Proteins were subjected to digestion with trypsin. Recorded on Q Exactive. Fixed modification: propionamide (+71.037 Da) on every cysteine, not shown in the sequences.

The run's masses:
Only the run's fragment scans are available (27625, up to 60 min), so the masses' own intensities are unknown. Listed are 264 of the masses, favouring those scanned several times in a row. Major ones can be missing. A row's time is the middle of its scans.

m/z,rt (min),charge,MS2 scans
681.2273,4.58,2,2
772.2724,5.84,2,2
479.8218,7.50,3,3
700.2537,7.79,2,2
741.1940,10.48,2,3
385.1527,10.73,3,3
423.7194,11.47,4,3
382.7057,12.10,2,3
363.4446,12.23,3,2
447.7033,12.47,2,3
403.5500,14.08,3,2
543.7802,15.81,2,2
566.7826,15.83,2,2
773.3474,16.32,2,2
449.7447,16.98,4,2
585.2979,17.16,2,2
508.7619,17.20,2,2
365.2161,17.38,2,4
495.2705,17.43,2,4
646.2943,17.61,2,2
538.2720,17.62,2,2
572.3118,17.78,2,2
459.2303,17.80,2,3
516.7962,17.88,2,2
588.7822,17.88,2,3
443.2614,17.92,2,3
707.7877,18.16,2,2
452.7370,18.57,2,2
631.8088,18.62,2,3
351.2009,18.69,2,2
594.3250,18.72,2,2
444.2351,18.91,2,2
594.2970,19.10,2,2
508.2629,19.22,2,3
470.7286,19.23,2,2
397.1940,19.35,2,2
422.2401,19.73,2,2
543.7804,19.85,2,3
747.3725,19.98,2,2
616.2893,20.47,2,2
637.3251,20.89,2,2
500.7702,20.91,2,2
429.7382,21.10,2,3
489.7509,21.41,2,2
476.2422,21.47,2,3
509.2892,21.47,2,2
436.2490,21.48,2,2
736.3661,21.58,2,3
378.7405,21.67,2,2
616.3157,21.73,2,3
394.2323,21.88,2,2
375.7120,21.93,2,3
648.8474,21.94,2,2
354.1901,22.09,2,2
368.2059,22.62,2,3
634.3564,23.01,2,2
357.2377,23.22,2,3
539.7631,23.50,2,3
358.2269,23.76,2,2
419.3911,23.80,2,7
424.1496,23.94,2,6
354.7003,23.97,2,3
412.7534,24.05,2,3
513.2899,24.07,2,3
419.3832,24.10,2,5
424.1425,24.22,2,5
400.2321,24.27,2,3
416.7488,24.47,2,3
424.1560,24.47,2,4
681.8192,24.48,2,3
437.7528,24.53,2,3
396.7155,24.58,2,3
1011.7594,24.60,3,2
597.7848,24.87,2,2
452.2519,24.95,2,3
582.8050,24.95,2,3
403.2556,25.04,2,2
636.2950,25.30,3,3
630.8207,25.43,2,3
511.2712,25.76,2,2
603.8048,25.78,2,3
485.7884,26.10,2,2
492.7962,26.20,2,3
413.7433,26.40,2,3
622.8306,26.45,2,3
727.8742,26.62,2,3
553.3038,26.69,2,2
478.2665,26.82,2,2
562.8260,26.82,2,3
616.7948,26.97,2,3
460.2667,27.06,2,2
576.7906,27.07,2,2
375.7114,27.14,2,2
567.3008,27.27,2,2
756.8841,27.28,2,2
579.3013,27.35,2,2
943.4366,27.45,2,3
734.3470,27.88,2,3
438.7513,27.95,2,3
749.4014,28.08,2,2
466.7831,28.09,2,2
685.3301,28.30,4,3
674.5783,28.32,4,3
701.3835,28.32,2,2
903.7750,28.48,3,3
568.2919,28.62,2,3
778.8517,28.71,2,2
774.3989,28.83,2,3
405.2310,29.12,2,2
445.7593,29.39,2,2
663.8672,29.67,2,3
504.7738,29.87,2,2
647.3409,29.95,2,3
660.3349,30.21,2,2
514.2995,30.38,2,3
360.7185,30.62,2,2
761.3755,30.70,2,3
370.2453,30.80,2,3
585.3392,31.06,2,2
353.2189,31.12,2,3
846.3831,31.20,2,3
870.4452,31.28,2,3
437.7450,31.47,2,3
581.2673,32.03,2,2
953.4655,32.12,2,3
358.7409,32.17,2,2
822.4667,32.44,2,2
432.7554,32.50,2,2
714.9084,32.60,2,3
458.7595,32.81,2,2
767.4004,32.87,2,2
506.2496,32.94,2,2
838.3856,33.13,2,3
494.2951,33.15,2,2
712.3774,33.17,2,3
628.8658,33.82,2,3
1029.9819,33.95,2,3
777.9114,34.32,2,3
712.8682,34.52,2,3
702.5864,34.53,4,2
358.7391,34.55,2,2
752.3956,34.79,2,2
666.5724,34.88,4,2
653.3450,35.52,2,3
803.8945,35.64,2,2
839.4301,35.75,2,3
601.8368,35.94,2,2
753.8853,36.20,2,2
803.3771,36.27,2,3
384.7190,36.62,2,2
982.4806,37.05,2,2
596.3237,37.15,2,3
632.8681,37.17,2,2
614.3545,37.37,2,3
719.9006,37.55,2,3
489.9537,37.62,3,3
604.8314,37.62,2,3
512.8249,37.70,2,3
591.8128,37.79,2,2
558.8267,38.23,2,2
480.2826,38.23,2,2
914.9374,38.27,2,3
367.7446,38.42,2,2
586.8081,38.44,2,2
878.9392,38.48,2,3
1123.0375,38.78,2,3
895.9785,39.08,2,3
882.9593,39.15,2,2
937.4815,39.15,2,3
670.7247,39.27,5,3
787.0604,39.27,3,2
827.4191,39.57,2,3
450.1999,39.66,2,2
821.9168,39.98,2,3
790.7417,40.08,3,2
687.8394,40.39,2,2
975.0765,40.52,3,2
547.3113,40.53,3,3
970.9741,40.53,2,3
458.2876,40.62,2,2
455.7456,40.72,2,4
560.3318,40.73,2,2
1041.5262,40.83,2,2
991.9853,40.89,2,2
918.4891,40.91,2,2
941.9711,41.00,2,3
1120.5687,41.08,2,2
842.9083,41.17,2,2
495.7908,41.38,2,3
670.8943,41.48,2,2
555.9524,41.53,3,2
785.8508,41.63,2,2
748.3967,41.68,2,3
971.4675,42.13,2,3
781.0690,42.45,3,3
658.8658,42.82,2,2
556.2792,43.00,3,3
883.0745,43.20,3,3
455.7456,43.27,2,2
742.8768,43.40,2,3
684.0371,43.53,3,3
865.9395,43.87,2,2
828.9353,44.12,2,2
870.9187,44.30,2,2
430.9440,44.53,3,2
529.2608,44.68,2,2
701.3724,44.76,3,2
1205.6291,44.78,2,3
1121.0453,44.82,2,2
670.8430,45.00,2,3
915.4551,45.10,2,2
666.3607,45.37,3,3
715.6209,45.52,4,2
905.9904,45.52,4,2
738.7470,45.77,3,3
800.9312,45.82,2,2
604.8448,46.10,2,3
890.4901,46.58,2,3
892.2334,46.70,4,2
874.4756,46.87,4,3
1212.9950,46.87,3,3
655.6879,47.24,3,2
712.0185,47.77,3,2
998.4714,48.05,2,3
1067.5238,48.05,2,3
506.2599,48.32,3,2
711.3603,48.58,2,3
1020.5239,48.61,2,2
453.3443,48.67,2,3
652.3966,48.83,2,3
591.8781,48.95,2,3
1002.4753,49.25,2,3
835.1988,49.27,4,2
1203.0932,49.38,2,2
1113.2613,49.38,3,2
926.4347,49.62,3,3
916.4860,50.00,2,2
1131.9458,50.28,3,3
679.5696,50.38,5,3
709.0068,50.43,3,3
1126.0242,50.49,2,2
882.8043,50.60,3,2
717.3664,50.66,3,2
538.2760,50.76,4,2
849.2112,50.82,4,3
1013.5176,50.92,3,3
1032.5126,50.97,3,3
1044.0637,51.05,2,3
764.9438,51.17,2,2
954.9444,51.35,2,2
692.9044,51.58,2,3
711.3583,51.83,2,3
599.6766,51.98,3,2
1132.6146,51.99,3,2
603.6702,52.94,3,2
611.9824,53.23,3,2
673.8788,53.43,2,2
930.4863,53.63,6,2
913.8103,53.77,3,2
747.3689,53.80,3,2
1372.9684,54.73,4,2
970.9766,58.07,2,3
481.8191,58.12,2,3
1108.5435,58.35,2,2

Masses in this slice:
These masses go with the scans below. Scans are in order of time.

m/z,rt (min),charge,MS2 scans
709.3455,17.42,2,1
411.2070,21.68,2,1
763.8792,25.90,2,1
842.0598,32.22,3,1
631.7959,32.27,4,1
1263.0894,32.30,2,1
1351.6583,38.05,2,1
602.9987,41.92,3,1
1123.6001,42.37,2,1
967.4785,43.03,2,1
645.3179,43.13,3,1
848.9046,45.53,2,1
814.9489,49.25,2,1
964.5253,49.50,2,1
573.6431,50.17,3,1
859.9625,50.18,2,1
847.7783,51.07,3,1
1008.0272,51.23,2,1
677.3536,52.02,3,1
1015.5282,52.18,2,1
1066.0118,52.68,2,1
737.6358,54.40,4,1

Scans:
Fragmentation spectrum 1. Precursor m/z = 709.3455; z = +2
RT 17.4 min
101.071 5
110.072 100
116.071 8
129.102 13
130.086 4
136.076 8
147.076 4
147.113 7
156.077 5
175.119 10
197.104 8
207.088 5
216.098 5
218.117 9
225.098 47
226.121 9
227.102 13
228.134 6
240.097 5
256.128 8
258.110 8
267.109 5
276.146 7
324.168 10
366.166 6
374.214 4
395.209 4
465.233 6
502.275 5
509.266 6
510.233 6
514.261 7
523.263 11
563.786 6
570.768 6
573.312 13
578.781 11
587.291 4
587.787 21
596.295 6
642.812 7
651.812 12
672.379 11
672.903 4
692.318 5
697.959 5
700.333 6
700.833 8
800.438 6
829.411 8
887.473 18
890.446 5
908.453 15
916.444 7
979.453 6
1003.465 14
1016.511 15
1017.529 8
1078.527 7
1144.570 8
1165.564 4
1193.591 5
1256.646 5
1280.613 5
ID: HSVATLNNAHEQP
Estimated confidence: near certain, 99%
Explained peaks:
101.071	imm(Q)
110.072	imm(H)
116.071	y1
197.104	a2
207.088	b2-H2O
225.098	b2
226.121	y2-H2O
227.102	y2-NH3
228.134	int LN
240.097	int EQ-H2O
258.110	int EQ
267.109	int HE
324.168	b3
395.209	b4
510.233	y4
514.261	b10-H2O++
523.263	b10++
578.781	b11-H2O++
587.787	b11++
642.812	b12-H2O++
651.812	b12++
700.333	prec-H2O++
700.833	prec-NH3++
890.446	b9-H2O
908.453	b9
1193.591	y11
1280.613	y12

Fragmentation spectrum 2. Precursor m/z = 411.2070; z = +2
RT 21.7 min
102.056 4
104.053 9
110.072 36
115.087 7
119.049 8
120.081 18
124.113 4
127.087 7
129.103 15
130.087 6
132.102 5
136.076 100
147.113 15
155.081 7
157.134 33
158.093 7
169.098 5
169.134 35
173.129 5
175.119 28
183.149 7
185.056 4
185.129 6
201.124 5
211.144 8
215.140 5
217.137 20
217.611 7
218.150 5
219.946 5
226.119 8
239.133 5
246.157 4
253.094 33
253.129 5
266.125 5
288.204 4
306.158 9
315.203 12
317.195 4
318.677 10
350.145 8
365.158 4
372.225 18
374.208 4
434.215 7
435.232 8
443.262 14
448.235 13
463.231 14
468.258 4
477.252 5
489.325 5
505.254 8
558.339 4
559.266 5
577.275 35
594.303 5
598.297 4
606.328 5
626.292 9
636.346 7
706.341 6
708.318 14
ID: LMEMAAR
Estimated confidence: near certain, 98%
Explained peaks:
102.056	imm(E)
104.053	imm(M)
158.093	y1-NH3
175.119	y1
217.137	a2
246.157	y2
317.195	y3
448.235	y4
559.266	y5-H2O
577.275	y5
708.318	y6

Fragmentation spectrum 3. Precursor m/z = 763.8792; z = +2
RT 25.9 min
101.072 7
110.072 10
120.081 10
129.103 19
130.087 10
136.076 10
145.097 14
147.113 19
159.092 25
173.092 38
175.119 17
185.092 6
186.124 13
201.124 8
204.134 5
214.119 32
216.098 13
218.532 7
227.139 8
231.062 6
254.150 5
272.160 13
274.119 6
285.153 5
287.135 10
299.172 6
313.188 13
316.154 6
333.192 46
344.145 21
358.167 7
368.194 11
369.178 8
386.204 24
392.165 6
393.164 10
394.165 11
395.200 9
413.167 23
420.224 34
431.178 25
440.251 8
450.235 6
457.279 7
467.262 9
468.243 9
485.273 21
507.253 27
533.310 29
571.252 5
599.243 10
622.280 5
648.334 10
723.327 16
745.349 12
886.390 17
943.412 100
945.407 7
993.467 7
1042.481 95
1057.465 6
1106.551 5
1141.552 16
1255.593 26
ID: TAVNVVGYTDSTGSR
Estimated confidence: near certain, 99%
Explained peaks:
136.076	imm(Y)
145.097	a2
173.092	b2
175.119	y1
186.124	int VN-CO
214.119	int VN
254.150	b3-H2O
272.160	b3
313.188	int VNV
368.194	b4-H2O
369.178	b4-NH3
386.204	b4
420.224	y4
457.279	a5
467.262	b5-H2O
468.243	b5-NH3
485.273	b5
507.253	y5
622.280	y6
723.327	y7
886.390	y8
943.412	y9
1042.481	y10
1141.552	y11
1255.593	y12

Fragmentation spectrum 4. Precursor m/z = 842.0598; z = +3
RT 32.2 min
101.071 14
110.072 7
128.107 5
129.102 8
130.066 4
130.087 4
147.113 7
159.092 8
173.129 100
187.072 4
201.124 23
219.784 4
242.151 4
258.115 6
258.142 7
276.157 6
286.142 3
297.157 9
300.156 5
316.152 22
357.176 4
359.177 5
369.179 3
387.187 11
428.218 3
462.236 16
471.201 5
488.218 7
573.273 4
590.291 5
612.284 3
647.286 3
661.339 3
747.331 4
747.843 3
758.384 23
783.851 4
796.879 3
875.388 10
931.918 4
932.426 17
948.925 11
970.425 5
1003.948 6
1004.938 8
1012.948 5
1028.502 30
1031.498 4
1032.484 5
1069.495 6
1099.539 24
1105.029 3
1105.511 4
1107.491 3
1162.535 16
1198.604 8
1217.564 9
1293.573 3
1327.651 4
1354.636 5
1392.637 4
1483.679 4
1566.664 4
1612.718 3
ID: TVDALQFHEEHGEVCPAQWEK
Estimated confidence: near certain, 99%
Explained peaks:
101.071	imm(Q)
110.072	imm(H)
129.102	y1-H2O
130.066	y2-NH3++
130.087	y1-NH3
147.113	y1
159.092	imm(W)
173.129	a2
187.072	int DA
201.124	b2
242.151	int LQ
258.142	y2-H2O
276.157	y2
286.142	int VDA
297.157	int PAQ
300.156	int DAL
316.152	b3
369.179	b4-H2O
387.187	b4
428.218	int DALQ
462.236	y3
471.201	int CPAQ
573.273	y4-NH3
590.291	y4
612.284	int PAQWE
661.339	y5
747.331	b13++
758.384	y6
796.879	b14++
875.388	y14++
932.426	y7
948.925	y15++
1003.948	y16-H2O++
1012.948	y16++
1031.498	y8
1069.495	y17++
1105.029	y18++
1162.535	y19++
1217.564	y10
1354.636	y11
1483.679	y12
1612.718	y13

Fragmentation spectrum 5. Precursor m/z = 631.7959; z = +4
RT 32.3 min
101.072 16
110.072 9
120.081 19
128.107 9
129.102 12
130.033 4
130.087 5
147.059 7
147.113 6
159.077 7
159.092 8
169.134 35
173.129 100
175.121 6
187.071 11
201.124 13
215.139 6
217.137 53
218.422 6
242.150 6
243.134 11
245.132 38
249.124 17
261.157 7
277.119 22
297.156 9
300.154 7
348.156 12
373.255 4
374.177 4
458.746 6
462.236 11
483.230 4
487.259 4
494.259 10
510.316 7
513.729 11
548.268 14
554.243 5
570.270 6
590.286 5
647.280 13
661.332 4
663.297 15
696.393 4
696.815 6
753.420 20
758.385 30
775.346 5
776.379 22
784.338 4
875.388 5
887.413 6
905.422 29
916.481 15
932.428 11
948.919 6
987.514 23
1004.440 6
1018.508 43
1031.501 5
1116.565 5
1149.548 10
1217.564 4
Same neutral mass as scan 4, at another charge and at about the same time. Shared peaks include scan 4's y3, y5, y6, y7, y8, y10, y14++ and y15++.
ID: TVDALQFHEEHGEVCPAQWEK
Estimated confidence: near certain, 99%
Explained peaks:
101.072	imm(Q)
110.072	imm(H)
120.081	imm(F)
129.102	y1-H2O
130.087	y1-NH3
147.113	y1
159.092	imm(W)
173.129	a2
201.124	b2
297.156	int PAQ
300.154	int DAL
462.236	y3
661.332	y5
758.385	y6
775.346	y19+++
875.388	y14++
932.428	y7
948.919	y15++
1004.440	y16-NH3++
1031.501	y8
1217.564	y10
Probable second peptide in the scan: FEAYGWHVVR, charge 2, m/z 632.32; its peaks: y1 175.121, b2 277.119, b3 348.156, y3 373.255, y4 510.316, y5 696.393, y6 753.420, y7 916.481, y8 987.514, y9 1116.565

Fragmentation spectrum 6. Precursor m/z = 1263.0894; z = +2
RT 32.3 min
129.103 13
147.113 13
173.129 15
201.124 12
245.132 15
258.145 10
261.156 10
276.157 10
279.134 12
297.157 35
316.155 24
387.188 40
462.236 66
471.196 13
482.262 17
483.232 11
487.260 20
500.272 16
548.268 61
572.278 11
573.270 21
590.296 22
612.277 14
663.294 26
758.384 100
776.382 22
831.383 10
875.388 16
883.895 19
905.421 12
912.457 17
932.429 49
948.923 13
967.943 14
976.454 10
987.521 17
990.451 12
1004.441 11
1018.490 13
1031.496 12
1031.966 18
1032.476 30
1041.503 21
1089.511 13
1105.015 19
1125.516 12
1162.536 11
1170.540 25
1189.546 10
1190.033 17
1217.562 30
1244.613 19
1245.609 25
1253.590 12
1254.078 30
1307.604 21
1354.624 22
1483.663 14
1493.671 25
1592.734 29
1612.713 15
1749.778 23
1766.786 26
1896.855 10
ID: TVDALQFHEEHGEVCPAQWEK via the M+1 peak
Estimated confidence: near certain, 99%
Explained peaks:
129.103	y1-H2O
147.113	y1
173.129	a2
201.124	b2
258.145	y2-H2O
276.157	y2
297.157	int PAQ
316.155	b3
387.188	b4
462.236	y3
482.262	b5-H2O
483.232	int PAQW
500.272	b5
572.278	y4-H2O
573.270	y4-NH3
590.296	y4
612.277	int PAQWE
758.384	y6
875.388	y14++
883.895	b15++
912.457	b8
932.429	y7
948.923	y15++
967.943	b17++
1004.441	y16-NH3++
1031.496	y8
1031.966	b18++
1032.476	b18++ iso1
1041.503	b9
1105.015	y18++
1162.536	y19++
1170.540	b10
1189.546	b20++
1217.562	y10
1253.590	prec-H2O++
1254.078	prec-NH3++
1307.604	b11
1354.624	y11
1483.663	y12
1493.671	b13
1592.734	b14
1612.713	y13
1749.778	y14
1766.786	b15
1896.855	y15

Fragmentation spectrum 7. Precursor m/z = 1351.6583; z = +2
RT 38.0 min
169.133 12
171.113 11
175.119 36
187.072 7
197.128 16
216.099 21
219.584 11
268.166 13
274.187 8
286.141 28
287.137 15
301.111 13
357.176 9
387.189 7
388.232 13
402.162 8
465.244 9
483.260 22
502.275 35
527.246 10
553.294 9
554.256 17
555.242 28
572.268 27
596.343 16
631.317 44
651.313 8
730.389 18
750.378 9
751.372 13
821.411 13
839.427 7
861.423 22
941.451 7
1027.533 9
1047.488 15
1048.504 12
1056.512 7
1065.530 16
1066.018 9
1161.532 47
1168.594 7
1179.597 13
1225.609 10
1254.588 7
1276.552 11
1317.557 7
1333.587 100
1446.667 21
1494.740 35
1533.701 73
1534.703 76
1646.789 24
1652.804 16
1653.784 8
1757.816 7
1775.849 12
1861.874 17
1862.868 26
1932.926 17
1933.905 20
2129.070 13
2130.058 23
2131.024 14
ID: GLDANTPVASQISIGDNGEMVENNVR via the M+2 peak
Estimated confidence: very likely, 95%
Explained peaks:
169.133	int PV-CO
171.113	b2
175.119	y1
187.072	int DA
197.128	int PV
216.099	int NT
268.166	int PVA
274.187	y2
286.141	b3
287.137	int ANT
357.176	b4
388.232	y3
402.162	int DANT
483.260	int PVASQ
502.275	y4
554.256	b6-H2O
555.242	b6-NH3
572.268	b6
596.343	int PVASQI
631.317	y5
651.313	b7-H2O
730.389	y6
750.378	b8-H2O
751.372	b8-NH3
821.411	b9-H2O
839.427	b9
861.423	y7
1047.488	y9
1056.512	y20-NH3++
1161.532	y10
1276.552	y11
1333.587	y12
1446.667	y13
1533.701	y14
1534.703	y14 iso1
1646.789	y15
1757.816	y16-NH3
1861.874	y17
1862.868	y17 iso1
1932.926	y18

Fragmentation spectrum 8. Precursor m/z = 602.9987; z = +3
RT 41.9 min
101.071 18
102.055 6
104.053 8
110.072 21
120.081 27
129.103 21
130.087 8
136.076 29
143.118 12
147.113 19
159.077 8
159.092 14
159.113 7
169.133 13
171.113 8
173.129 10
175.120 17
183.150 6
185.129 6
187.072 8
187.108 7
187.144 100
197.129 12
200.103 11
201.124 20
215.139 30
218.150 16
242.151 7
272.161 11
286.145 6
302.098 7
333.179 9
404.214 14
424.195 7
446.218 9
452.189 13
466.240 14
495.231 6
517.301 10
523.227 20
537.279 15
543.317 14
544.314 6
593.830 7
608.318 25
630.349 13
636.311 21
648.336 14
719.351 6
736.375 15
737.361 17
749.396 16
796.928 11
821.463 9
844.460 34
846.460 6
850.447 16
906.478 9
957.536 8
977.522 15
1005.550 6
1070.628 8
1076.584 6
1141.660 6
ID: TLAGADHAIIPVMLGEAK
Estimated confidence: near certain, 99%
Explained peaks:
102.055	imm(E)
104.053	imm(M)
110.072	imm(H)
129.103	y1-H2O
130.087	y1-NH3
143.118	int LG-CO
147.113	y1
159.077	int AD-CO
171.113	int LG
185.129	int LA
187.072	int AD
187.144	a2
197.129	b2-H2O
200.103	int AGA
201.124	y2-NH3
215.139	b2
218.150	y2
242.151	int LAG
404.214	y4
517.301	y5
648.336	y6
719.351	b8-H2O
737.361	b8
796.928	y16++
844.460	y8
850.447	b9
957.536	y9
1070.628	y10
1141.660	y11

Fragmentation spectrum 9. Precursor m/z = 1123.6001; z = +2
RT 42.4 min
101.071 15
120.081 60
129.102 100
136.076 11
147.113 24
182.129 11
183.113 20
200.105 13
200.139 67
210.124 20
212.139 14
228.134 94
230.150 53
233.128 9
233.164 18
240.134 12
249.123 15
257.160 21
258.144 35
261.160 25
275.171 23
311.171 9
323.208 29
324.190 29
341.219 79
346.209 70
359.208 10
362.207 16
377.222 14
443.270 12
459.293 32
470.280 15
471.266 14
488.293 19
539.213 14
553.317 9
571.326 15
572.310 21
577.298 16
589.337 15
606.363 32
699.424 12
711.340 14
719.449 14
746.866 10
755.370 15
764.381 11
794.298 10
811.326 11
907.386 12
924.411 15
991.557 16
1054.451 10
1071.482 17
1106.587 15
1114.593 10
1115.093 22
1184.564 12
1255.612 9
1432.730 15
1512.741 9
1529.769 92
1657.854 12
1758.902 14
ID: QVLFTKPYYDNSALFIAQK
Estimated confidence: near certain, 99%
Explained peaks:
101.071	a1
120.081	imm(F)
129.102	y1-H2O
136.076	imm(Y)
147.113	y1
200.139	a2
210.124	b2-H2O
212.139	int TK-H2O
228.134	b2
230.150	int TK
233.164	int LF-CO
249.123	int FT
257.160	y2-H2O
258.144	y2-NH3
261.160	int LF
275.171	y2
323.208	b3-H2O
324.190	b3-NH3
341.219	b3
346.209	y3
359.208	int FTK-H2O
362.207	int LFT
377.222	int FTK
459.293	y4
470.280	b4-H2O
471.266	b4-NH3
488.293	b4
539.213	int PYYD
571.326	b5-H2O
572.310	b5-NH3
589.337	b5
606.363	y5
699.424	b6-H2O
719.449	y6
755.370	b13-H2O++
764.381	b13++
991.557	y9
1106.587	y10
1114.593	prec-H2O++
1115.093	prec-NH3++
1432.730	y12
1512.741	y13-NH3
1529.769	y13
1657.854	y14
1758.902	y15

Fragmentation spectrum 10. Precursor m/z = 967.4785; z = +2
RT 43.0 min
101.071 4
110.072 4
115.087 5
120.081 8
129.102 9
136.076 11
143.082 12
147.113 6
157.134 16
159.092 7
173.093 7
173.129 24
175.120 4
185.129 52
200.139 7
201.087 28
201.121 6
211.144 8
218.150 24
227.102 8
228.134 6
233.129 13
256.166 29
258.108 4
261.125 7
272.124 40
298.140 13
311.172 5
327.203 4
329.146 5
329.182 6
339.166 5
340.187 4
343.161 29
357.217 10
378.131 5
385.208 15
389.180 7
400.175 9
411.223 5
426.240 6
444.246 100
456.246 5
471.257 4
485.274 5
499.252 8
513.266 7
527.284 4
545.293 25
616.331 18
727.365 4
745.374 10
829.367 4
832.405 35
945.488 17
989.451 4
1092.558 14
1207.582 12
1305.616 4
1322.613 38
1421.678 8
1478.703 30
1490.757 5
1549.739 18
ID: IAAEAGVDDFLSEATPEAK
Estimated confidence: near certain, 99%
Explained peaks:
115.087	int AA-CO
120.081	imm(F)
129.102	y1-H2O
143.082	int AA
147.113	y1
157.134	a2
173.093	int AT
185.129	b2
200.139	y2-H2O
201.087	int AE
201.121	y2-NH3
218.150	y2
227.102	int PE
228.134	int AGV
256.166	b3
258.108	int EAG
272.124	int AAE
298.140	int PEA
329.146	int AEAG
329.182	y3-H2O
343.161	int AAEA
357.217	a4
378.131	int DDF
385.208	b4
444.246	y4
456.246	b5
485.274	a6
513.266	b6
527.284	y5-H2O
545.293	y5
616.331	y6
727.365	b8
745.374	y7
832.405	y8
945.488	y9
989.451	b10
1092.558	y10
1207.582	y11
1322.613	y12
1421.678	y13
1478.703	y14
1549.739	y15

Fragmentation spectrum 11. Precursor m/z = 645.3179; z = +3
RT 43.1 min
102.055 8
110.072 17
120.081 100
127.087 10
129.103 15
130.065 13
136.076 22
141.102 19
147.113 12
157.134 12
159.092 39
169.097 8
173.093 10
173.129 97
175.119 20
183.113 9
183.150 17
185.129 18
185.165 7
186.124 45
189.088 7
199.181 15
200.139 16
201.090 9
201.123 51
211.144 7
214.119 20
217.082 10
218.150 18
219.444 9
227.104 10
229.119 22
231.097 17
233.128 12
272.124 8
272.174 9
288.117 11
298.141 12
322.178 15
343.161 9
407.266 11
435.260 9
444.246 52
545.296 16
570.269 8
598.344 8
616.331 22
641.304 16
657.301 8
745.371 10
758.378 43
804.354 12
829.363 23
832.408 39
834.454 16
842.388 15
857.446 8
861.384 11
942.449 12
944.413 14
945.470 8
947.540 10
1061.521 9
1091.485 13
The same neutral mass as scan 10, in a different charge state and at about the same time. The peaks in common include that scan's b2, y1, y2, y4, y5, y6, y7 and y8.
ID: IAAEAGVDDFLSEATPEAK
Estimated confidence: near certain, 99%
Explained peaks:
102.055	imm(E)
120.081	imm(F)
129.103	y1-H2O
147.113	y1
157.134	a2
185.129	b2
200.139	y2-H2O
201.123	y2-NH3
218.150	y2
272.124	int AAE
288.117	int SEA
298.141	int PEA
343.161	int AAEA
444.246	y4
545.296	y5
616.331	y6
745.371	y7
832.408	y8
842.388	b9

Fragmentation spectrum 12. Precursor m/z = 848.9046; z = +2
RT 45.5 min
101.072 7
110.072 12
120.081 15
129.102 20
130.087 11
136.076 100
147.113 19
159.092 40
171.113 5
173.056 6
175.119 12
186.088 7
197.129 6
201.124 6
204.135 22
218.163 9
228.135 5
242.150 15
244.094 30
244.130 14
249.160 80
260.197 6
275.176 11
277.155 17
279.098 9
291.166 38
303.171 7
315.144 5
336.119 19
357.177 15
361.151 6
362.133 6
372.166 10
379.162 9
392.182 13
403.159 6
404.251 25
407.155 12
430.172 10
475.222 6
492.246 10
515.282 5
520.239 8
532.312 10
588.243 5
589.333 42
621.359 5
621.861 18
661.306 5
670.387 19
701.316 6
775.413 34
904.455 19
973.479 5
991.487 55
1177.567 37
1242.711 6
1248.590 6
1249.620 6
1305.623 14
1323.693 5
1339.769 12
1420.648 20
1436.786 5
ID: LYDGAWSEWGQLSGK
Estimated confidence: near certain, 99%
Explained peaks:
101.072	imm(Q)
129.102	y1-H2O
130.087	y1-NH3
136.076	imm(Y)
147.113	y1
159.092	imm(W)
173.056	int DG
186.088	int GQ
201.124	int LS
204.135	y2
242.150	int QL
244.094	int DGA
249.160	a2
277.155	b2
279.098	int YD
291.166	y3
315.144	int GAW
336.119	int YDG
372.166	int WGQ
392.182	b3
403.159	int WSE
404.251	y4
407.155	int YDGA
430.172	int DGAW
492.246	a5
515.282	y5-NH3
520.239	b5
532.312	y5
589.333	y6
775.413	y7
904.455	y8
973.479	y9-H2O
991.487	y9
1177.567	y10
1305.623	y12
1420.648	y13

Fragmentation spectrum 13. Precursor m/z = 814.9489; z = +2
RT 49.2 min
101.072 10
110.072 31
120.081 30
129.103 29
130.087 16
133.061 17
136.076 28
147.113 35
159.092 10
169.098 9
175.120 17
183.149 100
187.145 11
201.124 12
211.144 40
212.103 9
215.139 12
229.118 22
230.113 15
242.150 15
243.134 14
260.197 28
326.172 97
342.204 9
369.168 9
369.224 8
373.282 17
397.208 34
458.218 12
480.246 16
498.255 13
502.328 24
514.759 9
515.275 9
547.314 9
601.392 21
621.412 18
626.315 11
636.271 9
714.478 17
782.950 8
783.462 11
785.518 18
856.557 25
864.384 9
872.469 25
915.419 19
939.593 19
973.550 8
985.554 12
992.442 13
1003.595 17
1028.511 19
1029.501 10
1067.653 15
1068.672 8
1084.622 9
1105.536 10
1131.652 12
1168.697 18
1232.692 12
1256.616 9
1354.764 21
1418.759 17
ID: PLDATQM[Oxidation]AALVELLK
Estimated confidence: near certain, 99%
Explained peaks:
101.072	imm(Q)
129.103	y1-H2O
130.087	y1-NH3
147.113	y1
183.149	a2
201.124	int LD-CO
211.144	b2
212.103	int TQ-H2O
215.139	int EL-CO
229.118	int LD
230.113	int TQ
243.134	int EL
260.197	y2
326.172	b3
342.204	int LVE
373.282	y3
397.208	b4
480.246	b5-H2O
498.255	b5
502.328	y4
601.392	y5
626.315	b6
714.478	y6
782.950	prec-CH4SO++
785.518	y7
856.557	y8
915.419	b9
939.593	y9-CH4SO
1003.595	y9
1028.511	b10
1067.653	y10-CH4SO
1131.652	y10
1168.697	y11-CH4SO
1232.692	y11
1256.616	b12
1354.764	y13-CH4SO
1418.759	y13

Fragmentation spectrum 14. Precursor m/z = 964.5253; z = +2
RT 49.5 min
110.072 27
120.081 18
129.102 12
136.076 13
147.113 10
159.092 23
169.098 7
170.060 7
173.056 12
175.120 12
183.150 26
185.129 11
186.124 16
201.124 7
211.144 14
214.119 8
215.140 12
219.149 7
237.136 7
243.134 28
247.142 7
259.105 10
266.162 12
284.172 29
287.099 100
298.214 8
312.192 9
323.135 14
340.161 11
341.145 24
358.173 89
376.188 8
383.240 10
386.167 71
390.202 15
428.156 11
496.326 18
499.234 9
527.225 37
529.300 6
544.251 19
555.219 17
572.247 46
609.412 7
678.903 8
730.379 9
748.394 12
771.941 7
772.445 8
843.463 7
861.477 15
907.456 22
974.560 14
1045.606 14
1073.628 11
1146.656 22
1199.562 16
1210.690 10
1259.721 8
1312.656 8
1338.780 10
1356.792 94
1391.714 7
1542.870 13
ID: GDNVWPITSTTFILVHK
Estimated confidence: very likely, 90%
Explained peaks:
110.072	imm(H)
120.081	imm(F)
129.102	y1-H2O
147.113	y1
159.092	imm(W)
173.056	b2
183.150	int PI-CO
186.124	int NV-CO
211.144	int PI
214.119	int NV
215.140	int IT
237.136	int VH
259.105	a3
266.162	y2-H2O
284.172	y2
287.099	b3
312.192	int PIT
358.173	a4
383.240	y3
386.167	b4
496.326	y4
544.251	a5
555.219	b5-NH3
572.247	b5
609.412	y5
678.903	y12++
771.941	y13++
772.445	y13++ iso1
1045.606	y9
1146.656	y10
1338.780	y12-H2O
1356.792	y12
1542.870	y13

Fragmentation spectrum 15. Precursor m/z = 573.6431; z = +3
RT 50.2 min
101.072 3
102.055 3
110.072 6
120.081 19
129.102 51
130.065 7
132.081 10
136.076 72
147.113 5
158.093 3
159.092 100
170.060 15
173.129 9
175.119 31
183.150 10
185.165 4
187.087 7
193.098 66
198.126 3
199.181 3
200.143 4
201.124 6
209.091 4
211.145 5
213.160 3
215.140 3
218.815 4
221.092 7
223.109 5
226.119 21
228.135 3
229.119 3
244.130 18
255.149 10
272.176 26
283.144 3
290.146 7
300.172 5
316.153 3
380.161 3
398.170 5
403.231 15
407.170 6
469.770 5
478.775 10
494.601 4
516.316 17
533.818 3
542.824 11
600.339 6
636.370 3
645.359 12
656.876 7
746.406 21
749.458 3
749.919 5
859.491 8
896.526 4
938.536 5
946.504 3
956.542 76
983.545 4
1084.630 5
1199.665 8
ID: GYWIDKPLTEILDR
Estimated confidence: near certain, 99%
Explained peaks:
102.055	imm(E)
136.076	imm(Y)
158.093	y1-NH3
159.092	imm(W)
175.119	y1
183.150	int PL-CO
193.098	a2
201.124	int ID-CO
211.145	int PL
215.140	int LT
221.092	b2
229.119	int ID
244.130	int DK
272.176	int WI-CO
290.146	y2
300.172	int WI
403.231	y3
407.170	b3
469.770	y8-H2O++
478.775	y8++
516.316	y4
533.818	y9-H2O++
542.824	y9++
600.339	y10++
645.359	y5
656.876	y11++
746.406	y6
749.919	y12++
859.491	y7
938.536	y8-H2O
956.542	y8
1084.630	y9
1199.665	y10
Probable second peptide in the scan: YSFLNYLVK, charge 2, m/z 573.81; its peaks: y1 147.113, b3 398.170, y5 636.370, y6 749.458, y7 896.526

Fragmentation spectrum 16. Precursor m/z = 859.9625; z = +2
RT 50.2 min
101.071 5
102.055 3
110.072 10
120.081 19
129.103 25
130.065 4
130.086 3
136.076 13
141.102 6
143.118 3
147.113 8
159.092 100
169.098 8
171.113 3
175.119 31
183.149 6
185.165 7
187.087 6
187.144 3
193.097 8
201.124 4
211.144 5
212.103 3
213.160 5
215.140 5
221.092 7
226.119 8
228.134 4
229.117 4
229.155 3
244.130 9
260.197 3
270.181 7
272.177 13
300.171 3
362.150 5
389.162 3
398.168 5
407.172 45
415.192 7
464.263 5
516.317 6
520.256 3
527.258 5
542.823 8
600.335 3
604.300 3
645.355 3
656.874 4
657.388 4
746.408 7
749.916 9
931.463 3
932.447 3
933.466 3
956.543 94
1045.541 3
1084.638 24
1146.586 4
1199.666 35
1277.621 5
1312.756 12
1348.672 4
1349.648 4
Same neutral mass as scan 15, in a different charge state and at about the same time. The peaks in common include scan 15's y6, y8, y9, y9++, y10, y10++, y11++ and y12++.
ID: GYWIDKPLTEILDR
Estimated confidence: near certain, 99%
Explained peaks:
102.055	imm(E)
136.076	imm(Y)
159.092	imm(W)
175.119	y1
183.149	int PL-CO
187.144	int LT-CO
193.097	a2
201.124	int ID-CO
211.144	int PL
215.140	int LT
221.092	b2
229.117	int ID
244.130	int DK
272.177	int WI-CO
300.171	int WI
389.162	b3-H2O
407.172	b3
516.317	y4
520.256	b4
542.823	y9++
600.335	y10++
645.355	y5
656.874	y11++
746.408	y6
749.916	y12++
956.543	y8
1084.638	y9
1199.666	y10
1312.756	y11

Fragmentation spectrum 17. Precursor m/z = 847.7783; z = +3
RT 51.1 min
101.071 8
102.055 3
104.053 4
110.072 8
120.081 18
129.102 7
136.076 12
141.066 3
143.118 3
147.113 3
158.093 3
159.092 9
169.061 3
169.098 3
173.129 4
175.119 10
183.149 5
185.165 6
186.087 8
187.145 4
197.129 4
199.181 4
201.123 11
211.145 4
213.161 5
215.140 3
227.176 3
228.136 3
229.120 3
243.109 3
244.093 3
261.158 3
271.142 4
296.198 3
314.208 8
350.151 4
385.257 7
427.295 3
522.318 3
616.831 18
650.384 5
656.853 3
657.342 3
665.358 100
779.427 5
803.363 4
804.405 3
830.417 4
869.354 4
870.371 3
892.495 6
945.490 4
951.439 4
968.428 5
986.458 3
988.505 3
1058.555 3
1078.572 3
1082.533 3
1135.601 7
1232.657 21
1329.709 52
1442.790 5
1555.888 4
ID: ANQDDELTVILPPGWLEQHPLR
Estimated confidence: near certain, 99%
Explained peaks:
101.071	imm(Q)
102.055	imm(E)
110.072	imm(H)
158.093	a2
159.092	imm(W)
169.061	b2-NH3
173.129	int TV-CO
175.119	y1
183.149	int LP-CO
185.165	int VI-CO
186.087	b2
187.145	int LT-CO
197.129	int LT-H2O
199.181	int IL-CO
201.123	int TV
211.145	int LP
213.161	int VI
215.140	int LT
227.176	int IL
243.109	int NQ
244.093	int QD
296.198	int LTV-H2O
314.208	int LTV
385.257	y3
427.295	int LTVI
522.318	y4
616.831	y10++
650.384	y5
656.853	y11-NH3++
665.358	y11++
779.427	y6
869.354	b8-H2O
892.495	y7
968.428	b9-H2O
986.458	b9
1078.572	y8
1135.601	y9
1232.657	y10
1329.709	y11
1442.790	y12
1555.888	y13

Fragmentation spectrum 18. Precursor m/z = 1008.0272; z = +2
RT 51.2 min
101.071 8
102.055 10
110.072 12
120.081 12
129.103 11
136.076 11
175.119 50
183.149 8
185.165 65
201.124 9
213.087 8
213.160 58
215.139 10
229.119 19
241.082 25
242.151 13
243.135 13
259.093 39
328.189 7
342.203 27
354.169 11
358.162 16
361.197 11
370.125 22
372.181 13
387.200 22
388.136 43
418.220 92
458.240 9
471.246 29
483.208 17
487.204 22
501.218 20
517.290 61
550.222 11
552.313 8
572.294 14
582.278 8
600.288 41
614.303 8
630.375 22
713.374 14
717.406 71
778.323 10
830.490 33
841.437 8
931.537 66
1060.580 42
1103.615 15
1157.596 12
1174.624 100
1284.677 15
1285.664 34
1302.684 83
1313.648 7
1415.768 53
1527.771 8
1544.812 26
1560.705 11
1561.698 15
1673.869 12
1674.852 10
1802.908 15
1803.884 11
ID: IVEEELQNETLSIVGWR
Estimated confidence: near certain, 99%
Explained peaks:
101.071	imm(Q)
102.055	imm(E)
175.119	y1
185.165	a2
201.124	int LS
213.160	b2
215.139	int TL
229.119	int VE
241.082	int EE-H2O
242.151	int LQ
243.135	int EL
259.093	int EE
342.203	b3
358.162	int VEE
361.197	y2
370.125	int EEE-H2O
388.136	int EEE
418.220	y3
471.246	b4
487.204	int VEEE
501.218	int EEEL
517.290	y4
572.294	a5
582.278	b5-H2O
600.288	b5
630.375	y5
713.374	b6
717.406	y6
830.490	y7
841.437	b7
931.537	y8
1060.580	y9
1157.596	y10-NH3
1174.624	y10
1284.677	y11-H2O
1285.664	y11-NH3
1302.684	y11
1415.768	y12
1527.771	y13-NH3
1544.812	y13
1802.908	y15

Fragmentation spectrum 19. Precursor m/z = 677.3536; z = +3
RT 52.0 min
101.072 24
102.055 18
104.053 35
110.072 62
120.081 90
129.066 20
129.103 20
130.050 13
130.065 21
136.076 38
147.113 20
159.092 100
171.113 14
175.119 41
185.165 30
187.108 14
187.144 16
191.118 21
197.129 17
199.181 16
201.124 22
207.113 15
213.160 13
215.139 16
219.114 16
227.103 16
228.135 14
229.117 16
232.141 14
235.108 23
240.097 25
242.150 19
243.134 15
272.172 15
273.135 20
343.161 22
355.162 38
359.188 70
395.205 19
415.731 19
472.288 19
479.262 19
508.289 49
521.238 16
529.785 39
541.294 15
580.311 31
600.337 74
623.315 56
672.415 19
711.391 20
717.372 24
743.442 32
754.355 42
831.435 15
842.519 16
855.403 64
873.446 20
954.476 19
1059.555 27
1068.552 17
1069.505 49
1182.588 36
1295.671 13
ID: QQLEVHLLDVTMDLYGR
Estimated confidence: near certain, 99%
Explained peaks:
101.072	a1
102.055	imm(E)
104.053	imm(M)
110.072	imm(H)
136.076	imm(Y)
175.119	y1
201.124	int VT
215.139	int LE-CO
229.117	int EV
232.141	y2
240.097	b2-NH3
242.150	int QL
243.134	int LE
359.188	b6-H2O++
395.205	y3
415.731	b7-H2O++
479.262	int LEVH
508.289	y4
529.785	b9-H2O++
580.311	b5-H2O
623.315	y5
717.372	b6-H2O
754.355	y6
831.435	b7-NH3
855.403	y7
954.476	y8
1059.555	b9-NH3
1069.505	y9
1182.588	y10
1295.671	y11

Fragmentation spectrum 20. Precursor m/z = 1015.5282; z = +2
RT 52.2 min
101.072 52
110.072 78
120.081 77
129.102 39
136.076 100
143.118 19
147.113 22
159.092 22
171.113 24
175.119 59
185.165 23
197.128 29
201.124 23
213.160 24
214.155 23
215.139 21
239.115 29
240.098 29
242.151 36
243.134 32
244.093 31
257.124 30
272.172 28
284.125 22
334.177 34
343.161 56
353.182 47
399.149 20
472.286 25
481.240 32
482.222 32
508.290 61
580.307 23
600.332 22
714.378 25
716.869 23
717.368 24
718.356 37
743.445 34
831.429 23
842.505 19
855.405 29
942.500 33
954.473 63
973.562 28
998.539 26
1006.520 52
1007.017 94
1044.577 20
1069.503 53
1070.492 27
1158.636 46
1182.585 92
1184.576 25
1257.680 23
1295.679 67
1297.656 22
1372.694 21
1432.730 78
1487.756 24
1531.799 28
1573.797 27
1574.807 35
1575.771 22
The same neutral mass as scan 19, in a different charge state and at about the same time. Shared peaks include scan 19's y1, y4, y7, y8, y9, y10 and y11.
ID: QQLEVHLLDVTMDLYGR
Estimated confidence: near certain, 99%
Explained peaks:
101.072	a1
110.072	imm(H)
136.076	imm(Y)
175.119	y1
201.124	int VT
214.155	int QL-CO
215.139	int LE-CO
239.115	b2-H2O
240.098	b2-NH3
242.151	int QL
243.134	int LE
257.124	b2
334.177	int LYG
353.182	b3-NH3
481.240	b4-H2O
482.222	b4-NH3
508.290	y4
580.307	b5-H2O
716.869	y12++
717.368	b6-H2O
718.356	b6-NH3
855.405	y7
954.473	y8
1006.520	prec-H2O++
1007.017	prec-NH3++
1069.503	y9
1182.585	y10
1295.679	y11
1432.730	y12
1531.799	y13

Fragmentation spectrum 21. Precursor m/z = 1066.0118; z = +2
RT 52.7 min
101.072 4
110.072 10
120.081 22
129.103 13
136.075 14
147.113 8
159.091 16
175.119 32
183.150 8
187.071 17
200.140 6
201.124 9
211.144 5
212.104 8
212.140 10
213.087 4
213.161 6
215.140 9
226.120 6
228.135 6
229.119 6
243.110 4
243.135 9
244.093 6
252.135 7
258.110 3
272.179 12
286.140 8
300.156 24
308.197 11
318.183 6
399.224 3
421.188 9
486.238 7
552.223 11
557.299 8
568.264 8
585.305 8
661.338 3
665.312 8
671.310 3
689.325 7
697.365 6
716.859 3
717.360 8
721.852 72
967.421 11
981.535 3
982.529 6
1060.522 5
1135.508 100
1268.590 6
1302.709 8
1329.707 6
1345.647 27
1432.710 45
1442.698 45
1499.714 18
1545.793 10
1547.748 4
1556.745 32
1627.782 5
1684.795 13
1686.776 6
ID: GELFGAGGPPLPAGNMLMMDR
Estimated confidence: near certain, 99%
Explained peaks:
120.081	imm(F)
175.119	y1
183.150	int PL-CO
187.071	b2
211.144	int PL
212.104	int GGP
215.140	int EL-CO
226.120	int PAG
243.110	int AGN
243.135	int EL
252.135	int GPP
300.156	b3
308.197	int PPL
318.183	int LFG
421.188	y3
486.238	b5-H2O
552.223	y4
568.264	y10++
665.312	y5
671.310	b8-H2O
689.325	b8
721.852	y13++
967.421	y8
1135.508	y10
1345.647	y12
1442.698	y13
1499.714	y14
1556.745	y15
1627.782	y16
1684.795	y17
Probable second peptide in the scan: WLEGVLPQFQEEAEVTVR, charge 2, m/z 1065.55; its peaks: b5 585.305, y9 1060.522, y12 1432.710, y13 1545.793

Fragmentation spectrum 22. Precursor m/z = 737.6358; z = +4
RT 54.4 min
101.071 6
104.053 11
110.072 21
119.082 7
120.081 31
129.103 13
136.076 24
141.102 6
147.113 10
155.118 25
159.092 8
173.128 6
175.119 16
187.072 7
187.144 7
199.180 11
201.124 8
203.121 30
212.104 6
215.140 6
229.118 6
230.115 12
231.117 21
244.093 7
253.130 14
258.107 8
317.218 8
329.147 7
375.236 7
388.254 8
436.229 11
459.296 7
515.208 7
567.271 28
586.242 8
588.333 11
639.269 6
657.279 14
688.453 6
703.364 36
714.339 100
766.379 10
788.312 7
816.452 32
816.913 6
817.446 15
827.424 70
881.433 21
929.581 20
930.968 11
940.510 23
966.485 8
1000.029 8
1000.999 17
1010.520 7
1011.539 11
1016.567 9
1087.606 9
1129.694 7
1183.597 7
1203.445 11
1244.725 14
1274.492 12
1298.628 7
ID: VMVLNASHASLVSHADEVASLIDEAAGLK
Estimated confidence: very likely, 90%
Explained peaks:
104.053	imm(M)
110.072	imm(H)
129.103	y1-H2O
147.113	y1
203.121	a2
231.117	b2
317.218	y3
329.147	int EAAG
388.254	y4
459.296	y5
588.333	y6
703.364	y7
816.452	y8
816.913	b16++
881.433	b17++
930.968	b18++
966.485	b19++
1000.999	b20-H2O++
1010.520	b10
1016.567	y10
1087.606	y11

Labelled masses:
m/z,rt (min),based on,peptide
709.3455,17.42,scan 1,HSVATLNNAHEQP
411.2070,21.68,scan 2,LMEMAAR
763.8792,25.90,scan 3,TAVNVVGYTDSTGSR
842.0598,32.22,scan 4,TVDALQFHEEHGEVCPAQWEK
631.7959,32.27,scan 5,TVDALQFHEEHGEVCPAQWEK
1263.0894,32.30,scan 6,TVDALQFHEEHGEVCPAQWEK via the M+1 peak
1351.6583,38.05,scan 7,GLDANTPVASQISIGDNGEMVENNVR via the M+2 peak
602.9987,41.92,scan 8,TLAGADHAIIPVMLGEAK
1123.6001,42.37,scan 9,QVLFTKPYYDNSALFIAQK
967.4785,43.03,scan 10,IAAEAGVDDFLSEATPEAK
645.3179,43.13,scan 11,IAAEAGVDDFLSEATPEAK
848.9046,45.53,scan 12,LYDGAWSEWGQLSGK
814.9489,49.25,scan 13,PLDATQM[Oxidation]AALVELLK
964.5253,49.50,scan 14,GDNVWPITSTTFILVHK
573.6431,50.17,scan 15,GYWIDKPLTEILDR
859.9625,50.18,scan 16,GYWIDKPLTEILDR
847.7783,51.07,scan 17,ANQDDELTVILPPGWLEQHPLR
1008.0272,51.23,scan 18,IVEEELQNETLSIVGWR
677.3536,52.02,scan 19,QQLEVHLLDVTMDLYGR
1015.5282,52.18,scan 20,QQLEVHLLDVTMDLYGR
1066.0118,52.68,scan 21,GELFGAGGPPLPAGNMLMMDR
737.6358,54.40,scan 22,VMVLNASHASLVSHADEVASLIDEAAGLK